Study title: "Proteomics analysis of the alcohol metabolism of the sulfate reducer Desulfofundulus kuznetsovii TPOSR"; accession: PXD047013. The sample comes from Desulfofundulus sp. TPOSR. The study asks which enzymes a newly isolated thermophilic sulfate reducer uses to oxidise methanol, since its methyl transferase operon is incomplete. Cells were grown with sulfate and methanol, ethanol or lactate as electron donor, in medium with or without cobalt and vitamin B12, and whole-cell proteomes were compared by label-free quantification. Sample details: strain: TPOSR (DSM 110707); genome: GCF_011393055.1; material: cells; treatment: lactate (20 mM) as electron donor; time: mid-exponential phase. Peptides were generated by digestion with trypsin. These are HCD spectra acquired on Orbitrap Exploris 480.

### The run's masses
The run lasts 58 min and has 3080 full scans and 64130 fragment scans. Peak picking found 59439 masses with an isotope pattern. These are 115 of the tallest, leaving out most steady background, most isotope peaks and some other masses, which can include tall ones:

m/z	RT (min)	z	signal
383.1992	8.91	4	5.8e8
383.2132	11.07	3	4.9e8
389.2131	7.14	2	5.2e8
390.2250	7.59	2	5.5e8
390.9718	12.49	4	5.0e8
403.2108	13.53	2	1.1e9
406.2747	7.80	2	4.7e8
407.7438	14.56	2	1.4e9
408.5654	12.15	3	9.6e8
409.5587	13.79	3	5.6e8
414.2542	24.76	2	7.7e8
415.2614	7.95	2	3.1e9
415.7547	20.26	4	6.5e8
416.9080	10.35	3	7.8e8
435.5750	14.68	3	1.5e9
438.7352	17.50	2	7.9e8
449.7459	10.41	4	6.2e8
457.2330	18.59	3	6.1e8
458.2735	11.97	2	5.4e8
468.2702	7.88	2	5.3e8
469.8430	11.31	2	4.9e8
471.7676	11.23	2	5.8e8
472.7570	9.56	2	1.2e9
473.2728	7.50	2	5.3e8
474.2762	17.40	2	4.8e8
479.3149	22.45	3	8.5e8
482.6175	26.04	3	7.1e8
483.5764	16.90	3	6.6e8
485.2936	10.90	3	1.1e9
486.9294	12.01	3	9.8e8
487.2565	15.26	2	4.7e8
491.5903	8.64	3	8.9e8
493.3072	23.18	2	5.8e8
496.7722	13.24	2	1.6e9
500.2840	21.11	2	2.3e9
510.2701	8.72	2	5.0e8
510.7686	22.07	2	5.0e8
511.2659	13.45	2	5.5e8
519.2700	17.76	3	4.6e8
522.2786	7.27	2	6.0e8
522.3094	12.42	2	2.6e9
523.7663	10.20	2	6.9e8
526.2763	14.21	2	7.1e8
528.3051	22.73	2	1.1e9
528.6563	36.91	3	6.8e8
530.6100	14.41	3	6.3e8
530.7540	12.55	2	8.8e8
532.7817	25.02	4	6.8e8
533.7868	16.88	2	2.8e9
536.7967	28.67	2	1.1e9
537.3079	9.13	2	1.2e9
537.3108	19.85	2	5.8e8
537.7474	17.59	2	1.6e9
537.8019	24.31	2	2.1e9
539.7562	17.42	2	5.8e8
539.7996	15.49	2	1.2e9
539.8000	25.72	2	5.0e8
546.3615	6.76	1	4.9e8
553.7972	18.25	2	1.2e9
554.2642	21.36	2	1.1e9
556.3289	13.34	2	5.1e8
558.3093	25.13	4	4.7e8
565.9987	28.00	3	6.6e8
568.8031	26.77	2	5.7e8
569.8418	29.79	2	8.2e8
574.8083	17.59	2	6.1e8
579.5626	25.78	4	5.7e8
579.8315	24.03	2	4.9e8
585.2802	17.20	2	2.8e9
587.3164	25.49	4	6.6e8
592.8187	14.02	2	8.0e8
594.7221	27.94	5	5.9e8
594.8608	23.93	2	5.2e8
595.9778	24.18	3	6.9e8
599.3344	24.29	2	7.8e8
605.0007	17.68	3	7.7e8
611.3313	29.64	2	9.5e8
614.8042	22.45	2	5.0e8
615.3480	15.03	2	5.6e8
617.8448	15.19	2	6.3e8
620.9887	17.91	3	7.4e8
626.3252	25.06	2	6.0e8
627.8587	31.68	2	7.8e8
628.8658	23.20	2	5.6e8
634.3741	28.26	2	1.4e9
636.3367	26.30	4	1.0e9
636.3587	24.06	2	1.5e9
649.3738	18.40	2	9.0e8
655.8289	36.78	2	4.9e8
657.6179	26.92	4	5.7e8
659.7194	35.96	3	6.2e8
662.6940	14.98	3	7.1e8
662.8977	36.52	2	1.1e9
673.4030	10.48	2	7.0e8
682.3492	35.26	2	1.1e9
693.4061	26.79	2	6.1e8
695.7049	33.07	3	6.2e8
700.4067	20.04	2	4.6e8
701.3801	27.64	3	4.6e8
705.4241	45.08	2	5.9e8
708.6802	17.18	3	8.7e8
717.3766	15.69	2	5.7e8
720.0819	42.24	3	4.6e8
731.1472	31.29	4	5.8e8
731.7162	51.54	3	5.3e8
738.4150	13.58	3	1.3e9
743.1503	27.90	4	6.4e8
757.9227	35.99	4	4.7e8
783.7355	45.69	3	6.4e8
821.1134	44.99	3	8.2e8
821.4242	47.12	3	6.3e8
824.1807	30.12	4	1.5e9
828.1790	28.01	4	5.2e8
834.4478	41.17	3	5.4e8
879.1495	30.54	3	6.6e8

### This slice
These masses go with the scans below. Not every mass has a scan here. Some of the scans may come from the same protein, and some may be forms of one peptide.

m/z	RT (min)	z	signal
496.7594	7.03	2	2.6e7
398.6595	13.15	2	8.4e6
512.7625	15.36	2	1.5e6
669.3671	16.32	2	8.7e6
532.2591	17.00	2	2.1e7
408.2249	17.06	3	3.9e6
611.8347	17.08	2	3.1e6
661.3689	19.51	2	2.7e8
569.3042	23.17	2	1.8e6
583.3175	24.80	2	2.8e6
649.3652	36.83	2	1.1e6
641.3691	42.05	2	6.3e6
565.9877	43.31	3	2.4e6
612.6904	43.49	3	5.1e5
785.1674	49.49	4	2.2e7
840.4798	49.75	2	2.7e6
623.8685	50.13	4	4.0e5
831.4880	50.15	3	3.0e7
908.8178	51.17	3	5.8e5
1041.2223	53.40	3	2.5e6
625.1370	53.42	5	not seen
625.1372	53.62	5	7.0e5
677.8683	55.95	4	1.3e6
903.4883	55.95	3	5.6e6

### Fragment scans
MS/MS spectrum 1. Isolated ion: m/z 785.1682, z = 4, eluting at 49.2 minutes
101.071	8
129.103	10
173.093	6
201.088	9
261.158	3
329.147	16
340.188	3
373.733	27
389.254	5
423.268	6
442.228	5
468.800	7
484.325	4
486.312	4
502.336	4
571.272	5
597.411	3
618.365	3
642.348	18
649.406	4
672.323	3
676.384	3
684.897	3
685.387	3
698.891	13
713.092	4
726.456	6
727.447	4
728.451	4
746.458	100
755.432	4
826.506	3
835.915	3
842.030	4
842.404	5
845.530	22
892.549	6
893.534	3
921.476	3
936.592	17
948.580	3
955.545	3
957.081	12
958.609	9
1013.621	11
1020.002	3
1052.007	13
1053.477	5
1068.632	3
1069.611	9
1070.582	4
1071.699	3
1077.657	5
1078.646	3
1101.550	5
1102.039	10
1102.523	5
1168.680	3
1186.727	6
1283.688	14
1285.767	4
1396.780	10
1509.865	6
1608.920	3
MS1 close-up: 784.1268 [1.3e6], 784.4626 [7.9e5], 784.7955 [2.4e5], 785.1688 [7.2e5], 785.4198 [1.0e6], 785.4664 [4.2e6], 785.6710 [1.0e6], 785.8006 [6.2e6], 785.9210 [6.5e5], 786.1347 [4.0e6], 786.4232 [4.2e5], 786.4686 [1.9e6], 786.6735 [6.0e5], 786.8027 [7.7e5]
Peak assignments: 936.592 y8; 1052.007 b19++; 101.071 a2; 468.800 y8++; 726.456 y6; 484.325 y4; 835.915 b15++; 597.411 y5
Peptide candidates:
  GAERVD(me)DDAVLMREVLGM(ox)DVPLELIVPR (confidence 0.05)
  GAERVDD(me)DAVLMREVLGM(ox)DVPLELIVPR (confidence 0.05)
  GAERVDDD(me)AVLMREVLGM(ox)DVPLELIVPR (confidence 0.05)
  GAERVDDDAVLMR(me)EVLGM(ox)DVPLELIVPR (confidence 0.05)
Protein: DRTGG domain-containing protein (SAMN02745219_01242, A0A1M6EMC6, Desulfofundulus thermosubterraneus), if the peptide is right

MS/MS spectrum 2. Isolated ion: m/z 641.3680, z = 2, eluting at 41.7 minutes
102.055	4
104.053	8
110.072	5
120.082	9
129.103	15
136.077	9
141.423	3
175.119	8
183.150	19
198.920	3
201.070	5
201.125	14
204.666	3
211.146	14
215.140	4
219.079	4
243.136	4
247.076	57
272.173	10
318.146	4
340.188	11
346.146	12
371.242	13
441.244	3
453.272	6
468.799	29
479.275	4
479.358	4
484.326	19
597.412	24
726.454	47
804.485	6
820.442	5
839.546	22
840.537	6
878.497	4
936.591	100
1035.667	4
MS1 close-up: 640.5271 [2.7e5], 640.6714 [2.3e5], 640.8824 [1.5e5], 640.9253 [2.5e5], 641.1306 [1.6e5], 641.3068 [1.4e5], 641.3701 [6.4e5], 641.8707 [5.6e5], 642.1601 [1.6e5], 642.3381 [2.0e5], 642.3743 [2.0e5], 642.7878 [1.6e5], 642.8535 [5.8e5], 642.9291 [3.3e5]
Peak assignments: 936.591 y8; 247.076 b2; 726.454 y6; 468.799 y8++; 597.412 y5; 839.546 y7; 183.150 internal PL-CO; 484.326 y4; 211.146 internal PL; 371.242 y3; 346.146 b3; 340.188 internal PLE; 272.173 y2; 104.053 imm M; 175.119 y1; 453.272 internal PLEL; 1035.667 y9; 215.140 internal LE-CO; 243.136 internal LE; 102.055 imm E; 219.079 a2
Peptide candidates:
  MDVPLELIVPR (confidence 0.99)
Protein: DRTGG domain-containing protein (SAMN02745219_01242, A0A1M6EMC6, Desulfofundulus thermosubterraneus)

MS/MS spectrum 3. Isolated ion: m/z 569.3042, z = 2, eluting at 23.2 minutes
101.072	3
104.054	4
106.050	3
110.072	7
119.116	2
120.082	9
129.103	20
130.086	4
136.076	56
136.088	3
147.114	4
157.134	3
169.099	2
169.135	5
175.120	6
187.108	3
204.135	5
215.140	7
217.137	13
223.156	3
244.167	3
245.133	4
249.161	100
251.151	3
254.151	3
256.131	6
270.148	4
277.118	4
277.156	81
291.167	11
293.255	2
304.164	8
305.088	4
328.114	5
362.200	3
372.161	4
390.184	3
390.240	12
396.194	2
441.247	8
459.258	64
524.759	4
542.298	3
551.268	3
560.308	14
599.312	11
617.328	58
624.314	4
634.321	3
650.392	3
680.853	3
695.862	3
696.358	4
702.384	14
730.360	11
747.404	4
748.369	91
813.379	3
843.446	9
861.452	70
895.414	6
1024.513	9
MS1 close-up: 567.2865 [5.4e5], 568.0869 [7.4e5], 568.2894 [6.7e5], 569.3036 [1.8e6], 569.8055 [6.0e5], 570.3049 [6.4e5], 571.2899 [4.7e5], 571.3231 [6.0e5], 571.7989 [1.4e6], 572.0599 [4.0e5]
Peak assignments: 249.161 a2; 748.369 y8; 277.156 b2; 861.452 y9; 459.258 y5; 617.328 y7; 136.076 imm Y; 129.103 y1-H2O; 560.308 y6; 217.137 internal IM-CO; 390.240 b3; 291.167 y3; 599.312 y7-H2O; 730.360 y8-H2O; 843.446 y9-H2O; 1024.513 y10; 441.247 y5-H2O; 256.131 internal GTP; 204.135 y2; 245.133 internal IM; 104.054 imm M; 147.114 y1; 270.148 internal TPA; 130.086 y1-NH3; 542.298 y6-H2O; 187.108 y2-NH3; 169.099 internal PA
Peptide candidates:
  LYIMGTPASGK (confidence 0.99)
Protein: DRTGG domain-containing protein (SAMN02745219_01242, A0A1M6EMC6, Desulfofundulus thermosubterraneus)

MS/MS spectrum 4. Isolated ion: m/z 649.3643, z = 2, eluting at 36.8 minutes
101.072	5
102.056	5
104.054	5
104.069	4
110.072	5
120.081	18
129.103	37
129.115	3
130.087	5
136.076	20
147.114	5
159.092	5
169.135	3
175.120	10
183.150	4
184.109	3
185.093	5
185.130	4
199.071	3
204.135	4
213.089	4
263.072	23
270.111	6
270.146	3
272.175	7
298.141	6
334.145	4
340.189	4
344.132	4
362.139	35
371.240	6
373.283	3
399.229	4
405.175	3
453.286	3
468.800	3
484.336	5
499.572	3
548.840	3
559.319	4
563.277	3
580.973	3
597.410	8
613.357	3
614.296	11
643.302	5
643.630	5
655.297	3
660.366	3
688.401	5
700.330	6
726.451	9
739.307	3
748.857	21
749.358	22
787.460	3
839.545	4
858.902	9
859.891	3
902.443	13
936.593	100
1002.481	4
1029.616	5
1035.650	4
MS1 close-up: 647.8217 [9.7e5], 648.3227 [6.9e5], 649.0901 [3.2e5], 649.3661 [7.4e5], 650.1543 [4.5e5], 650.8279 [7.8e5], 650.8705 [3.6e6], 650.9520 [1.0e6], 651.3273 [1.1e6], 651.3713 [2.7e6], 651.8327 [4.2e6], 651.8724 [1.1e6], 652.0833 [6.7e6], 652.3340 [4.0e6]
Compared with scan 2, the neutral mass is about 15.99 Da heavier. The peaks in common include scan 2's y3, y4, y5, y6, y7, y8, y8++ and y9. Shifted by that mass: scan 2's b2 to 263.072, b3 to 362.139.
Peak assignments: 936.593 y8; 362.139 b3; 263.072 b2; 175.120 y1; 726.451 y6; 597.410 y5; 272.175 y2; 298.141 b3-CH4SO; 371.240 y3; 484.336 y4; 102.056 imm E; 104.054 imm M; 334.145 a3; 340.189 internal PLE; 839.545 y7; 344.132 b3-H2O; 1035.650 y9; 468.800 y8++; 129.115 imm R; 199.071 b2-CH4SO
Peptide candidates:
  M(ox)DVPLELIVPR (confidence 0.99)
Protein: DRTGG domain-containing protein (SAMN02745219_01242, A0A1M6EMC6, Desulfofundulus thermosubterraneus)

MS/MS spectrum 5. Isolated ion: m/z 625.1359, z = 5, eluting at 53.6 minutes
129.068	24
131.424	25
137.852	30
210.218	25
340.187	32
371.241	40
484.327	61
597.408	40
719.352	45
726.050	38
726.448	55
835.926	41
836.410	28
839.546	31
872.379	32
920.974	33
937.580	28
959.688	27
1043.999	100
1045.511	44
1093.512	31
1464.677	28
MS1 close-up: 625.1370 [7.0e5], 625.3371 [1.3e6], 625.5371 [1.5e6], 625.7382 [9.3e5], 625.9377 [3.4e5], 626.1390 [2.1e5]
Peak assignments: 1043.999 b19++; 484.327 y4; 726.448 y6; 835.926 b15++; 597.408 y5; 371.241 y3; 920.974 b17++; 340.187 internal PLE; 872.379 b8; 839.546 y7; 1093.512 b20++; 129.068 b2
Peptide candidates:
  GAERVDDD(me)AVLMREVLGMDVPLELIVPR (confidence 0.10)
  GAERVD(me)DDAVLMREVLGMDVPLELIVPR (confidence 0.10)
  GAERVDD(me)DAVLMREVLGMDVPLELIVPR (confidence 0.10)
Protein: DRTGG domain-containing protein (SAMN02745219_01242, A0A1M6EMC6, Desulfofundulus thermosubterraneus), if the peptide is right

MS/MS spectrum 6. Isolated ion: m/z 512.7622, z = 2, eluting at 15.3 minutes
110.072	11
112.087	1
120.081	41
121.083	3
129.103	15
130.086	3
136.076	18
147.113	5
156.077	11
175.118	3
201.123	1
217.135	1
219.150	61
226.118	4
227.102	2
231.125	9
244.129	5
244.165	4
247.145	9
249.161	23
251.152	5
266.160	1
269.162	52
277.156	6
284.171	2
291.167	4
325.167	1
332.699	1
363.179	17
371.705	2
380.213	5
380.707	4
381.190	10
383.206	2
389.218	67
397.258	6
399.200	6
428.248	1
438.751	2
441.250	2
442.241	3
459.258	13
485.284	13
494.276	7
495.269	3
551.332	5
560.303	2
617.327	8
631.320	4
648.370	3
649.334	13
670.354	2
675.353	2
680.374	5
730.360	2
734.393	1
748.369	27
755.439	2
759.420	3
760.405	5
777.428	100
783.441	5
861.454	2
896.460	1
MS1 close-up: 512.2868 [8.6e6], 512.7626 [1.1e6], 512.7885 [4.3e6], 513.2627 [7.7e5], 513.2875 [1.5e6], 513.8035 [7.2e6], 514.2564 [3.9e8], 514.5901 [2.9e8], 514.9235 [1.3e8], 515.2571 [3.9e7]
Compared with scan 3, the neutral mass is about 113.08 Da lighter. Shared peaks include that scan's y1, y3, y5, y6, y7, y8 and y9. Shifted by that mass: that scan's b3 to 277.156 (b2 here).
Peak assignments: 748.369 y8; 249.161 a2; 136.076 imm Y; 129.103 y1-H2O; 459.258 y5; 617.327 y7; 277.156 b2; 147.113 y1; 291.167 y3; 130.086 y1-NH3; 730.360 y8-H2O; 441.250 y5-H2O; 861.454 y9; 560.303 y6
Peptide candidates:
  YIMGTPASGK (confidence 0.98)
Protein: DRTGG domain-containing protein (SAMN02745219_01242, A0A1M6EMC6, Desulfofundulus thermosubterraneus)

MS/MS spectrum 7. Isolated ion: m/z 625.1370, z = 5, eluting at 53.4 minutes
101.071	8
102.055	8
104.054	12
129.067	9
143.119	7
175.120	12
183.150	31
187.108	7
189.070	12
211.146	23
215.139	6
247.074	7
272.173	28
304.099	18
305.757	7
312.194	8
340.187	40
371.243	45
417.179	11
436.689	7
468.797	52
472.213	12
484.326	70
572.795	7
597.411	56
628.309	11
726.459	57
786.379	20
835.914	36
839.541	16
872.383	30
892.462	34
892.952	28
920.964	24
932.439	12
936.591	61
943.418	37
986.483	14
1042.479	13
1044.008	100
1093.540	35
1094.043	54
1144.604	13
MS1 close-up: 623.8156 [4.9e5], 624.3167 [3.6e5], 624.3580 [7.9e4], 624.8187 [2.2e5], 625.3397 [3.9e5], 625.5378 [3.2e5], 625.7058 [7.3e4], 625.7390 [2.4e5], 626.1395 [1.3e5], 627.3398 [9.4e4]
Peak assignments: none made
Peptide candidates: not identified

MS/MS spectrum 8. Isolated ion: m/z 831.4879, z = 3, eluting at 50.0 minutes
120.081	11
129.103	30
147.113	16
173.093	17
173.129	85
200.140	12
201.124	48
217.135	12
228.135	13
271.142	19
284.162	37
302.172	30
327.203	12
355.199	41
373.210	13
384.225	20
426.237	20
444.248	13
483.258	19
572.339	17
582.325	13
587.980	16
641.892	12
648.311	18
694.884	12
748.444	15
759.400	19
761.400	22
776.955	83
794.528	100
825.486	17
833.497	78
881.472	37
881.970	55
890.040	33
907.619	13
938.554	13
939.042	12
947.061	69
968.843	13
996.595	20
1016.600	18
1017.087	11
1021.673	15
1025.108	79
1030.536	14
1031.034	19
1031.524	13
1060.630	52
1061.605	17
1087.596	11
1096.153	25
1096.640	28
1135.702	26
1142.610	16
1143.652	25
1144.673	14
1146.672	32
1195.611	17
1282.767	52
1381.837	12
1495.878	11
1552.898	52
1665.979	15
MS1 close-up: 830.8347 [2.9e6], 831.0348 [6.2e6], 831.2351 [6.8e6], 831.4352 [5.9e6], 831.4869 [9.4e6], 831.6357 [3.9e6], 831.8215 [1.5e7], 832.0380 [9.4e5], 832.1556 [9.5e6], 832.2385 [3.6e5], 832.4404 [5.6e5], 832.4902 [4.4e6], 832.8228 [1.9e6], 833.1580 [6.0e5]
Peak assignments: 794.528 y7; 173.129 a2; 776.955 y14++; 1025.108 y19++; 833.497 y15++; 947.061 y17++; 1282.767 y11; 1060.630 y20++; 1552.898 y14; 201.124 b2; 355.199 b4-H2O; 284.162 b3-H2O; 890.040 y16++; 1146.672 y22++; 302.172 b3; 129.103 y1-H2O; 1135.702 y10; 1096.153 y21++; 426.237 b5-H2O; 996.595 y18++; 384.225 internal GVNL; 483.258 b6-H2O; 271.142 internal GVN; 1016.600 y19-NH3++; 173.093 internal TA; 825.486 prec-H2O+++; 147.113 y1; 748.444 y13++; 1665.979 y15; 228.135 internal NL; 444.248 b5; 582.325 b7-H2O; 938.554 y17-NH3++; 907.619 y8; 373.210 b4; 200.140 y2-H2O; 1381.837 y12; 327.203 internal VNL; 641.892 y11++; 120.081 imm F; 1495.878 y13
Peptide candidates:
  SLTAAGVNLLGNVFNNIPRPLLAK (confidence 0.99)
Protein: DRTGG domain-containing protein (SAMN02745219_01242, A0A1M6EMC6, Desulfofundulus thermosubterraneus)

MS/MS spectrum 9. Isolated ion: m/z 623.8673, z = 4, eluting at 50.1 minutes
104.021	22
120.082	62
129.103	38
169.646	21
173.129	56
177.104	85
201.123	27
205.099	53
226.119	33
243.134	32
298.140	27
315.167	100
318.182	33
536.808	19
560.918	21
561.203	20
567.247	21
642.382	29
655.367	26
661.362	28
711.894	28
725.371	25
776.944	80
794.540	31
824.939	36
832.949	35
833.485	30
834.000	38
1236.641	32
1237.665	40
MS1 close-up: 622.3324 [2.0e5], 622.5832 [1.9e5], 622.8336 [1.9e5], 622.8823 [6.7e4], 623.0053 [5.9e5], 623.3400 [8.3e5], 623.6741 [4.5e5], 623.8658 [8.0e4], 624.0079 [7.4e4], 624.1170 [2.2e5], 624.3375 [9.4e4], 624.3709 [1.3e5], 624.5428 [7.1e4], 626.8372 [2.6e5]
The same neutral mass as scan 8, at another charge and at about the same time. Shared peaks include that scan's b2, y7, y14++ and y15++.
Peak assignments: 776.944 y14++; 120.082 imm F; 173.129 a2; 129.103 y1-H2O; 794.540 y7; 833.485 y15++; 201.123 b2
Peptide candidates:
  SLTAAGVNLLGNVFNNIPRPLLAK (confidence 0.60)
Protein: DRTGG domain-containing protein (SAMN02745219_01242, A0A1M6EMC6, Desulfofundulus thermosubterraneus), if the peptide is right

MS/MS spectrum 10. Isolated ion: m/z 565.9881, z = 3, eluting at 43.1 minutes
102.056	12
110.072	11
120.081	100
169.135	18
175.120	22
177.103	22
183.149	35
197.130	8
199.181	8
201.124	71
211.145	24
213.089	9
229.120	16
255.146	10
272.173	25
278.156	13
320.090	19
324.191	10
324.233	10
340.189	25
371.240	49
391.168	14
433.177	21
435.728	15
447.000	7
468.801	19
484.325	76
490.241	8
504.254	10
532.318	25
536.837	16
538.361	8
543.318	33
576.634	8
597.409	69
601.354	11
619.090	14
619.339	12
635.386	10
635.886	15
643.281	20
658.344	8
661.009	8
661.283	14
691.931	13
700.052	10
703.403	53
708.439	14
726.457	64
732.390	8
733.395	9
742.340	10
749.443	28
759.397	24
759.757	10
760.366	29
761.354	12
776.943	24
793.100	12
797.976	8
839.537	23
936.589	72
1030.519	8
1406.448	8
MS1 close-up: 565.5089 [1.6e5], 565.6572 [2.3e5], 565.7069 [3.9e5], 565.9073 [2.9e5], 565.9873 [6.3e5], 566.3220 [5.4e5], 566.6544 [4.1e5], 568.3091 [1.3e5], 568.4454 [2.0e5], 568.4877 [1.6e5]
Compared with scan 4, the neutral mass is about 398.23 Da heavier. Shared peaks include scan 4's y2, y3, y4, y5, y6, y7, y8 and y8++. Shifted by that mass: scan 4's b3 to 760.366 (b7 here).
Peak assignments: 484.325 y4; 936.589 y8; 201.124 a2; 597.409 y5; 726.457 y6; 371.240 y3; 183.149 internal PL-CO; 760.366 b7; 272.173 y2; 340.189 internal PLE; 211.145 internal PL; 839.537 y7; 175.120 y1; 433.177 internal LGM(ox)D; 643.281 b6-H2O; 320.090 internal GM(ox)D; 468.801 y8++; 169.135 internal VP-CO; 229.120 b2; 661.283 b6; 708.439 y6-H2O; 102.056 a1; 324.191 b3-H2O; 255.146 y2-NH3; 742.340 b7-H2O; 197.130 internal VP
Peptide candidates:
  EVLGM(ox)DVPLELIVPR (confidence 0.99)
Protein: DRTGG domain-containing protein (SAMN02745219_01242, A0A1M6EMC6, Desulfofundulus thermosubterraneus)

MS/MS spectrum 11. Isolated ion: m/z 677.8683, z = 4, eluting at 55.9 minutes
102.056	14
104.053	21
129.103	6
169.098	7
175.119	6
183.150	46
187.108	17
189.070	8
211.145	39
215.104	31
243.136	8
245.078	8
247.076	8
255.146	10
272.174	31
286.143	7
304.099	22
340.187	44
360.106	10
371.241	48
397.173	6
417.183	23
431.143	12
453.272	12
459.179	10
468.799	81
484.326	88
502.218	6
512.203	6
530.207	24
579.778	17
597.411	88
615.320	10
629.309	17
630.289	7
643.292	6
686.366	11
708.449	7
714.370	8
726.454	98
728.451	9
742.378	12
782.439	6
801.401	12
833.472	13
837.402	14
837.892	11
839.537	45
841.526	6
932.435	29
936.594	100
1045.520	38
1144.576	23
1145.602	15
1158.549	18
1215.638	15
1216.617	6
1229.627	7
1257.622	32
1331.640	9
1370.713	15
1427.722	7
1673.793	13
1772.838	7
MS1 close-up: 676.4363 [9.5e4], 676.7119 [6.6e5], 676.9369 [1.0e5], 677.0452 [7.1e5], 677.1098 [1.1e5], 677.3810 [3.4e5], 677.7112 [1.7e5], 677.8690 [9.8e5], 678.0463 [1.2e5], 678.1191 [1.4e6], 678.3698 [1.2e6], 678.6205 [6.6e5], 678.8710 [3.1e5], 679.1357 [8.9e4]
Peak assignments: none made
Peptide candidates: unidentified

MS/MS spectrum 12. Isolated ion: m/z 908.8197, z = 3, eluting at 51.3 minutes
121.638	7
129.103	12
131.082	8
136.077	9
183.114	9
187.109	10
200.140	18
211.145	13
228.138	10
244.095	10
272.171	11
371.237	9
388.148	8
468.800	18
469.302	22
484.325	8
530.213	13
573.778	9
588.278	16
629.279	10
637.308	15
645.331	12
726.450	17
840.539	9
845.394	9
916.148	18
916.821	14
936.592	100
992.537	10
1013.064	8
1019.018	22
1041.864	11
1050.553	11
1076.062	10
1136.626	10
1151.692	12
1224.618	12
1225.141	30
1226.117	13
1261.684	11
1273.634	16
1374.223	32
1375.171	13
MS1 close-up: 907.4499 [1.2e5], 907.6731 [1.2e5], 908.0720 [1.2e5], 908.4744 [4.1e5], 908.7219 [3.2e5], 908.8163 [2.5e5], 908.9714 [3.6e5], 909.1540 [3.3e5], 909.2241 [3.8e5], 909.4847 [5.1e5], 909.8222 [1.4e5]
Peak assignments: none made
Peptide candidates: unassigned

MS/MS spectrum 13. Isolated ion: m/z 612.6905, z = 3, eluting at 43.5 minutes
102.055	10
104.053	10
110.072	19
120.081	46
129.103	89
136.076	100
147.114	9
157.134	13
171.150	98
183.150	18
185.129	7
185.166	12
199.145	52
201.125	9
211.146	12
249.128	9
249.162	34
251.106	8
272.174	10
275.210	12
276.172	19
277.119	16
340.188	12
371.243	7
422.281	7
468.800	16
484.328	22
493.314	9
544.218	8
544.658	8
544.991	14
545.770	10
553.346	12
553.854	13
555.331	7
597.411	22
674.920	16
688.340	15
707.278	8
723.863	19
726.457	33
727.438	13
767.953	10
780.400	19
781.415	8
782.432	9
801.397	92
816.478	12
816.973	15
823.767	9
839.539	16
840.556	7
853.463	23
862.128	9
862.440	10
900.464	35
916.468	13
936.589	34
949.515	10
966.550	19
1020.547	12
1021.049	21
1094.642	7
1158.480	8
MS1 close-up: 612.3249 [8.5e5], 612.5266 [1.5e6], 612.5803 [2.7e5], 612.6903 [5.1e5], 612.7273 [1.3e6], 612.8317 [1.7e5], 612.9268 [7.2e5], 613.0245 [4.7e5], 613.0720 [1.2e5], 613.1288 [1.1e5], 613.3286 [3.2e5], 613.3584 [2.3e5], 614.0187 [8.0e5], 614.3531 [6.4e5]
Compared with scan 2, the neutral mass is about 554.33 Da heavier. Shared peaks include that scan's y2, y3, y4, y5, y6, y7, y8 and y8++. Moved by the same mass: scan 2's b2 to 801.397 (b7 here), b3 to 900.464 (b8 here).
Peak assignments: 801.397 b7; 900.464 b8; 936.589 y8; 726.457 y6; 597.411 y5; 484.328 y4; 468.800 y8++; 839.539 y7; 340.188 internal PLE; 104.053 imm M; 102.055 imm E; 272.174 y2; 371.243 y3; 555.331 b5
Peptide candidates:
  REVLGMDVPLELIVPR (confidence 0.99)
Protein: DRTGG domain-containing protein (SAMN02745219_01242, A0A1M6EMC6, Desulfofundulus thermosubterraneus)

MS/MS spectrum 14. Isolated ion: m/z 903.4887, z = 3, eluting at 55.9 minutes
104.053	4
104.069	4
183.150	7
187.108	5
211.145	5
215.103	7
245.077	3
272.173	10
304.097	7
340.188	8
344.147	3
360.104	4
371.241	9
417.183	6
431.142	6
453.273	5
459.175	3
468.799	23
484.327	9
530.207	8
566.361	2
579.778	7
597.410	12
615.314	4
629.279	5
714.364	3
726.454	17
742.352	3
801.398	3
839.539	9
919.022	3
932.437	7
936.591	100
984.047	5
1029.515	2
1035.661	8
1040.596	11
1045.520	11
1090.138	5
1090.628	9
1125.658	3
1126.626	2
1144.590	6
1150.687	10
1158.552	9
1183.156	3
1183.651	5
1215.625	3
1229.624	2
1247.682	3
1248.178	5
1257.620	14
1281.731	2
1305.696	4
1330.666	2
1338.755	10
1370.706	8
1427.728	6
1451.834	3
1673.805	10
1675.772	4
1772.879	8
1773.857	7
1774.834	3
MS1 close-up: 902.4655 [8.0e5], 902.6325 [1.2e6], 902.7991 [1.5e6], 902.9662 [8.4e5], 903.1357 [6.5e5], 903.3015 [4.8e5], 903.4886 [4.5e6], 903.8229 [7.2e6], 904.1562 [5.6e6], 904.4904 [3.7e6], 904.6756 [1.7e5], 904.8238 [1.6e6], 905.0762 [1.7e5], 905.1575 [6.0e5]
Peak assignments: none made
Peptide candidates: not identified

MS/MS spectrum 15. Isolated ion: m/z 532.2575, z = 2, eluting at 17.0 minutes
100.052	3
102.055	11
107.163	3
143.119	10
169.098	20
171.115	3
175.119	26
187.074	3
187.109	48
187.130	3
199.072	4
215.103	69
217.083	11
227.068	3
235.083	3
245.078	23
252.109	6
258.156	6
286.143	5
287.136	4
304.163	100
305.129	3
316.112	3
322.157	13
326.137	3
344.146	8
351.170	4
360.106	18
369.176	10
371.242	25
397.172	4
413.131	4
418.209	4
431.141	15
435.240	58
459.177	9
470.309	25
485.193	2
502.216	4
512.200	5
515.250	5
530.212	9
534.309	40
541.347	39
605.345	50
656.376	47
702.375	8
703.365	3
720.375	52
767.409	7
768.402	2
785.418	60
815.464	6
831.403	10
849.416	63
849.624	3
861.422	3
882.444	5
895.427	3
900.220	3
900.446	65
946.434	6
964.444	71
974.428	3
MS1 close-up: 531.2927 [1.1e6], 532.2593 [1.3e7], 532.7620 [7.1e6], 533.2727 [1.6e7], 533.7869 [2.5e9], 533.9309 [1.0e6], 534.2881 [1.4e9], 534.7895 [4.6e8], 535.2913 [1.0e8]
Peak assignments: none made
Peptide candidates: unknown

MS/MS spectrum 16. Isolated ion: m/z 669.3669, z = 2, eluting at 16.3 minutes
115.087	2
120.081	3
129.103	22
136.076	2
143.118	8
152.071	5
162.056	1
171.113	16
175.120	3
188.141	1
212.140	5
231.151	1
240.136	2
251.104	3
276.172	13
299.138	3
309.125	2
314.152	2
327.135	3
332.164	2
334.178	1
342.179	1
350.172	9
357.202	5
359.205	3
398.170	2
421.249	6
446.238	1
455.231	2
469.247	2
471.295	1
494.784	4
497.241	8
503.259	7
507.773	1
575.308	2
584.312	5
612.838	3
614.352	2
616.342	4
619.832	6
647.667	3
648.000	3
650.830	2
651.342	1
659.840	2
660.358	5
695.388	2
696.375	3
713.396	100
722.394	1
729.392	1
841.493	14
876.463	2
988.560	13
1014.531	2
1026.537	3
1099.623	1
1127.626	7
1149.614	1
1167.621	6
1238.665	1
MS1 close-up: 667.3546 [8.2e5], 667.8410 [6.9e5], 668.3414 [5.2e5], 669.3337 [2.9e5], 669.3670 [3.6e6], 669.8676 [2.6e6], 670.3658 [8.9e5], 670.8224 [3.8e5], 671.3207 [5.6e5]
Peak assignments: none made
Peptide candidates: unknown

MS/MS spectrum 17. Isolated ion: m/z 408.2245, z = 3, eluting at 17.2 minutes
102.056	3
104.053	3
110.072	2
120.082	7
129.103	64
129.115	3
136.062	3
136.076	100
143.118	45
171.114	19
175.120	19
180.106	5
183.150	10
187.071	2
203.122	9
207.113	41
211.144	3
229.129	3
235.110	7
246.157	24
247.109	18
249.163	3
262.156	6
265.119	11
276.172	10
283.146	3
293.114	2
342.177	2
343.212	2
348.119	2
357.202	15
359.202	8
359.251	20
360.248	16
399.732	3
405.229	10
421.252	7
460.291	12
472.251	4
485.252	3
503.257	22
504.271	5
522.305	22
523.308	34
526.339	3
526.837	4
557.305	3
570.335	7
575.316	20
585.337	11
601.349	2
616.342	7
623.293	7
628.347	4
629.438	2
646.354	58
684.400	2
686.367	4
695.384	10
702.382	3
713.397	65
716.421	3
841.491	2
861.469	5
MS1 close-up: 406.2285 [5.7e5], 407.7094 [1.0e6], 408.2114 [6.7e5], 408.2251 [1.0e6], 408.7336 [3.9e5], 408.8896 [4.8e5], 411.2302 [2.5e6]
Peak assignments: 136.076 imm Y; 713.397 y7; 207.113 a2; 503.257 y5; 175.120 y1; 357.202 y7++; 695.384 y7-H2O; 359.202 y3; 421.252 y8++; 235.110 b2; 616.342 y6; 120.082 imm F; 262.156 y2; 180.106 y3++; 472.251 b9-H2O++; 129.115 imm R; 485.252 y5-H2O; 342.177 y3-NH3; 841.491 y8
Peptide candidates:
  AYFKPIGSPSR (confidence 0.99)
Protein: DRTGG domain-containing protein (SAMN02745219_01242, A0A1M6EMC6, Desulfofundulus thermosubterraneus)

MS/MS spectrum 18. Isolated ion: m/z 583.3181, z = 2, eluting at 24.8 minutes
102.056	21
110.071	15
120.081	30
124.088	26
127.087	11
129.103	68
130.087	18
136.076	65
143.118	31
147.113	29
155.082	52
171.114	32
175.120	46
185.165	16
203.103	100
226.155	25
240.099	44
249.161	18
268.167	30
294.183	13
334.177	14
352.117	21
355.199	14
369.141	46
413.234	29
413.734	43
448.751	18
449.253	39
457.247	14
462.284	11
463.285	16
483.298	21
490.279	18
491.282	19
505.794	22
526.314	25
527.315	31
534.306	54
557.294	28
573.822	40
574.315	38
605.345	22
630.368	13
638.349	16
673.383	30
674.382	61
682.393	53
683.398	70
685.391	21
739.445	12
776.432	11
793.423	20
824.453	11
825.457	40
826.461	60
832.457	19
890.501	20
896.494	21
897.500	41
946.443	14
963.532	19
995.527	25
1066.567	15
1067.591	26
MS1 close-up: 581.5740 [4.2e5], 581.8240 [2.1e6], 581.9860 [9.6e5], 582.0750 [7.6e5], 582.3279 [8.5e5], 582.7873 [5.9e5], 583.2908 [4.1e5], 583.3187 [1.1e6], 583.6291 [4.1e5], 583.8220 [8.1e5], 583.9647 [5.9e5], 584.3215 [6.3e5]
Peak assignments: 203.103 y2; 136.076 imm Y; 574.315 prec-H2O++; 171.114 b2; 143.118 a2; 120.081 imm F; 268.167 internal PIG; 557.294 y6; 995.527 y9; 685.391 y7; 832.457 y8; 963.532 b9; 1066.567 y10; 355.199 internal PIGS; 334.177 b3
Peptide candidates:
  VAYFKPIGSPS (confidence 0.99)
Protein: DRTGG domain-containing protein (SAMN02745219_01242, A0A1M6EMC6, Desulfofundulus thermosubterraneus)

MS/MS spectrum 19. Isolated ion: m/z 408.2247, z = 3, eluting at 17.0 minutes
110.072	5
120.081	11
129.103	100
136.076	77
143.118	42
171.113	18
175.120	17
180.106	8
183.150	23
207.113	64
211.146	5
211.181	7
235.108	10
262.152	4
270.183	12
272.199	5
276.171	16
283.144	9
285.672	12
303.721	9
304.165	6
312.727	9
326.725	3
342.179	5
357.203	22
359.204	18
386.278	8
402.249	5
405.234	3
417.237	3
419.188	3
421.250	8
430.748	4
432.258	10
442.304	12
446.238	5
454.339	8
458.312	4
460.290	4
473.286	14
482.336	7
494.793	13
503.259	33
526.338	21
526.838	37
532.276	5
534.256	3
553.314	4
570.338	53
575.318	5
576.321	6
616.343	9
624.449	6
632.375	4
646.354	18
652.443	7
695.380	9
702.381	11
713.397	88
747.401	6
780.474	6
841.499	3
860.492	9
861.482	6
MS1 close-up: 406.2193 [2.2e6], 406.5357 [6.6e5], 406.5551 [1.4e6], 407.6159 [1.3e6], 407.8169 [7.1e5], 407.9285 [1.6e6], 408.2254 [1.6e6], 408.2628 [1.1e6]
The same precursor as scan 17 and at about the same time. The peaks in common include scan 17's y3, y3++, y5, y6, y7, y7++, y8 and y8++.
Peak assignments: 713.397 y7; 136.076 imm Y; 207.113 a2; 143.118 internal IG-CO; 503.259 y5; 183.150 internal PI-CO; 357.203 y7++; 359.204 y3; 171.113 internal IG; 175.120 y1; 276.171 internal FK; 120.081 imm F; 235.108 b2; 695.380 y7-H2O; 616.343 y6; 421.250 y8++; 180.106 y3++; 576.321 y10++; 304.165 b5++; 211.146 internal PI; 446.238 y4; 342.179 y3-NH3; 262.152 y2; 841.499 y8
Peptide candidates:
  AYFKPIGSPSR (confidence 0.99)
Protein: DRTGG domain-containing protein (SAMN02745219_01242, A0A1M6EMC6, Desulfofundulus thermosubterraneus)

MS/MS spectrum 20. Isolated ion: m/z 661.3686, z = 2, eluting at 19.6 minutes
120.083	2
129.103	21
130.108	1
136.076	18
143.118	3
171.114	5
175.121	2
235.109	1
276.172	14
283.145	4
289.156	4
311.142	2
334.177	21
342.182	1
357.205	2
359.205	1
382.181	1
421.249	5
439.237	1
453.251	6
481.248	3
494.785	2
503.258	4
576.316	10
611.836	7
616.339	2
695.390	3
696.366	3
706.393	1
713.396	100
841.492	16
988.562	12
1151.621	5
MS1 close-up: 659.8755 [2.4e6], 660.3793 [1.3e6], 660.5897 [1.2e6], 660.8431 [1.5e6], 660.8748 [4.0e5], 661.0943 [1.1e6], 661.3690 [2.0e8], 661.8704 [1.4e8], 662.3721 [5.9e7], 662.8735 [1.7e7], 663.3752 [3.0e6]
Relative to scan 19, this peptide measures about 99.07 Da heavier. Recurring here: that scan's y3, y5, y6, y7, y7++, y8, y8++ and y10++. Shifted by that mass: that scan's b2 to 334.177 (b3 here).
Peak assignments: 713.396 y7; 334.177 b3; 136.076 imm Y; 841.492 y8; 276.172 internal FK; 988.562 y9; 576.316 y10++; 611.836 y11++; 453.251 a4; 171.114 b2; 421.249 y8++; 1151.621 y10; 503.258 y5; 283.145 internal YF-CO; 481.248 b4; 143.118 a2; 695.390 y7-H2O; 696.366 y7-NH3; 616.339 y6; 311.142 internal YF; 175.121 y1; 357.205 y7++; 494.785 y9++; 120.083 imm F; 342.182 y3-NH3; 359.205 y3; 439.237 internal YFK; 235.109 internal AY; 706.393 b6
Peptide candidates:
  VAYFKPIGSPSR (confidence 0.99)
Protein: DRTGG domain-containing protein (SAMN02745219_01242, A0A1M6EMC6, Desulfofundulus thermosubterraneus)

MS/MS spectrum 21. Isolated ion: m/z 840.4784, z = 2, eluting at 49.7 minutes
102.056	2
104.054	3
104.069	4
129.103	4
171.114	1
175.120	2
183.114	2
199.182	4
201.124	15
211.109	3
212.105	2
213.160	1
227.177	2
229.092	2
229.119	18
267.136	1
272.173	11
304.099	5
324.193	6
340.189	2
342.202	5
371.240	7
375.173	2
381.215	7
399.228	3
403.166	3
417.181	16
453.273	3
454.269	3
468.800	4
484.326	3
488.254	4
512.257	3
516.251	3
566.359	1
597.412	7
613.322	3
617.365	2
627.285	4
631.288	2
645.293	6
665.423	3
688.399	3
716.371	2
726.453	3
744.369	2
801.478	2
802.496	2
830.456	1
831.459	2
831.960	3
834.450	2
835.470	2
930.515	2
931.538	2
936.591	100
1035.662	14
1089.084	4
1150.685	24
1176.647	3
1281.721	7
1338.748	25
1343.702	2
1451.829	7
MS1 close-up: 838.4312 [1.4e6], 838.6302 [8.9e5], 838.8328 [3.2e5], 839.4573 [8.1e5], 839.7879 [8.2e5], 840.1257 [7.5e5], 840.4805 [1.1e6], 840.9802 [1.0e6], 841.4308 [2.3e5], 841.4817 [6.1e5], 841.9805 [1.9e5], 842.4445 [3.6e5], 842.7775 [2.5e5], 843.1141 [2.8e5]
Compared with scan 10, this peptide measures about 16.00 Da lighter. Recurring here: that scan's y1, y2, y3, y4, y5, y6, y8 and y8++. Shifted by that mass: scan 10's b6 to 645.293, b7 to 744.369.
Peak assignments: 936.591 y8; 1338.748 y12; 1150.685 y10; 229.119 b2; 417.181 internal LGMD; 201.124 a2; 1035.662 y9; 272.173 y2; 371.240 y3; 597.412 y5; 1281.721 y11; 1451.829 y13; 381.215 b4-H2O; 645.293 b6; 324.193 b3-H2O; 304.099 internal GMD; 342.202 b3; 199.182 internal LI-CO; 627.285 b6-H2O; 468.800 y8++; 403.166 internal GMDV; 104.054 imm M; 211.109 b2-H2O; 831.960 prec-NH3++; 484.326 y4; 726.453 y6; 399.228 b4; 665.423 internal PLELIV; 453.273 internal PLEL; 512.257 b5-H2O; 175.120 y1; 716.371 a7; 102.056 a1; 744.369 b7; 831.459 prec-H2O++; 227.177 internal LI; 340.189 internal PLE; 213.160 internal VL; 171.114 internal LG; 566.359 internal PLELI
Peptide candidates:
  EVLGMDVPLELIVPR (confidence 0.99)
Protein: DRTGG domain-containing protein (SAMN02745219_01242, A0A1M6EMC6, Desulfofundulus thermosubterraneus)

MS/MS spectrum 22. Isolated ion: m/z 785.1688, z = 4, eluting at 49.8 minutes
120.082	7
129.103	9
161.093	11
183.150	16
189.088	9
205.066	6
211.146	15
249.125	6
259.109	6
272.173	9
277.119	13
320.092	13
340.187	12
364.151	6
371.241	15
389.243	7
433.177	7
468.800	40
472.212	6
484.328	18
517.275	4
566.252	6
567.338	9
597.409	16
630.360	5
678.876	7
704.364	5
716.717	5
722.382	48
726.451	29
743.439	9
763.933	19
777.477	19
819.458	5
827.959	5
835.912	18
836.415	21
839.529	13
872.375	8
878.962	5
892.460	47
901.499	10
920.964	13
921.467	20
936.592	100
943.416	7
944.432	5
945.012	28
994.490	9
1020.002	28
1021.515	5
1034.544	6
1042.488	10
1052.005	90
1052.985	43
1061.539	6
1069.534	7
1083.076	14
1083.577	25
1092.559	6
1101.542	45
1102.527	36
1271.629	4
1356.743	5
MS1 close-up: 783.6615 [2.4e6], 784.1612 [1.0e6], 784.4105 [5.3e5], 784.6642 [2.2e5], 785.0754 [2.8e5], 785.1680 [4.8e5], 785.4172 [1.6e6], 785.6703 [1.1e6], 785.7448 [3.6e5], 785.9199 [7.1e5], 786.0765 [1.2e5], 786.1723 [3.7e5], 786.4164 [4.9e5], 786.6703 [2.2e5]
Peak assignments: none made
Peptide candidates: not identified

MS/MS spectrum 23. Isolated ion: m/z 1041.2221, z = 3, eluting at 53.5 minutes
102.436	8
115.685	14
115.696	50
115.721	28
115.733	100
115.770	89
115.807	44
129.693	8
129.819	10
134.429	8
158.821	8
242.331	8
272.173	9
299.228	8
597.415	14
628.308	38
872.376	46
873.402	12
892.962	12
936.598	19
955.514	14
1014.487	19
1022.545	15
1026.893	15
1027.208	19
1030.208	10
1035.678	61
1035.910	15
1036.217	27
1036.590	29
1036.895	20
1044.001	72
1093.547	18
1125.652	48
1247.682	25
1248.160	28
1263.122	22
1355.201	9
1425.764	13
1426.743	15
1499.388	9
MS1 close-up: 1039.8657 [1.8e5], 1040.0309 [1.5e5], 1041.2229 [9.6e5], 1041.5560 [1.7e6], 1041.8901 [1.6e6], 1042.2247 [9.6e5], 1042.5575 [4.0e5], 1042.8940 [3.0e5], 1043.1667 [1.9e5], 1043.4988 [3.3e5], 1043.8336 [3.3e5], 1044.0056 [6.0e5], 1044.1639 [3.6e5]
Peak assignments: none made
Peptide candidates: not identified

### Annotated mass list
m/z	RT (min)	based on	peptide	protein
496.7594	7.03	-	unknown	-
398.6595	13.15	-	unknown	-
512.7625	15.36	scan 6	YIMGTPASGK	DRTGG domain-containing protein (A0A1M6EMC6)
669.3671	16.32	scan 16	unknown	-
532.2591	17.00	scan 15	unknown	-
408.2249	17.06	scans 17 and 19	AYFKPIGSPSR	DRTGG domain-containing protein (A0A1M6EMC6)
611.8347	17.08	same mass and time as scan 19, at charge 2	AYFKPIGSPSR	DRTGG domain-containing protein (A0A1M6EMC6)
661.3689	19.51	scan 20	VAYFKPIGSPSR	DRTGG domain-containing protein (A0A1M6EMC6)
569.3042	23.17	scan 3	LYIMGTPASGK	DRTGG domain-containing protein (A0A1M6EMC6)
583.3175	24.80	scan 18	VAYFKPIGSPS	DRTGG domain-containing protein (A0A1M6EMC6)
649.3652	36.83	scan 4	M(ox)DVPLELIVPR	DRTGG domain-containing protein (A0A1M6EMC6)
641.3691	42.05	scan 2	MDVPLELIVPR	DRTGG domain-containing protein (A0A1M6EMC6)
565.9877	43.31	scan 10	EVLGM(ox)DVPLELIVPR	DRTGG domain-containing protein (A0A1M6EMC6)
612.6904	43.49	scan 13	REVLGMDVPLELIVPR	DRTGG domain-containing protein (A0A1M6EMC6)
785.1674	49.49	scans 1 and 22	GAERVD(me)DDAVLMREVLGM(ox)DVPLELIVPR (only a guess)	DRTGG domain-containing protein (A0A1M6EMC6), if the peptide is right
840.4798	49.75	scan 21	EVLGMDVPLELIVPR	DRTGG domain-containing protein (A0A1M6EMC6)
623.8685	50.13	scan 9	SLTAAGVNLLGNVFNNIPRPLLAK (uncertain)	DRTGG domain-containing protein (A0A1M6EMC6), if the peptide is right
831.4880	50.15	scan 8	SLTAAGVNLLGNVFNNIPRPLLAK	DRTGG domain-containing protein (A0A1M6EMC6)
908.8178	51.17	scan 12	unknown	-
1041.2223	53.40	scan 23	unknown	-
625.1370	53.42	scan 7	unknown	-
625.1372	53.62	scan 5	GAERVDDD(me)AVLMREVLGMDVPLELIVPR (only a guess)	DRTGG domain-containing protein (A0A1M6EMC6), if the peptide is right
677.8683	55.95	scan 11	unknown	-
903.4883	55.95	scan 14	unknown	-

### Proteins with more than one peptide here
- Scans 2, 3, 4, 6, 8, 10, 13, 17, 18, 19, 20 and 21: 9 peptides of DRTGG domain-containing protein (SAMN02745219_01242, A0A1M6EMC6, Desulfofundulus thermosubterraneus). These scans cover residues 4-14, 32-43, 56-71 and 154-177 of its 349 residues. Scans 1, 5 and 9 may belong here too.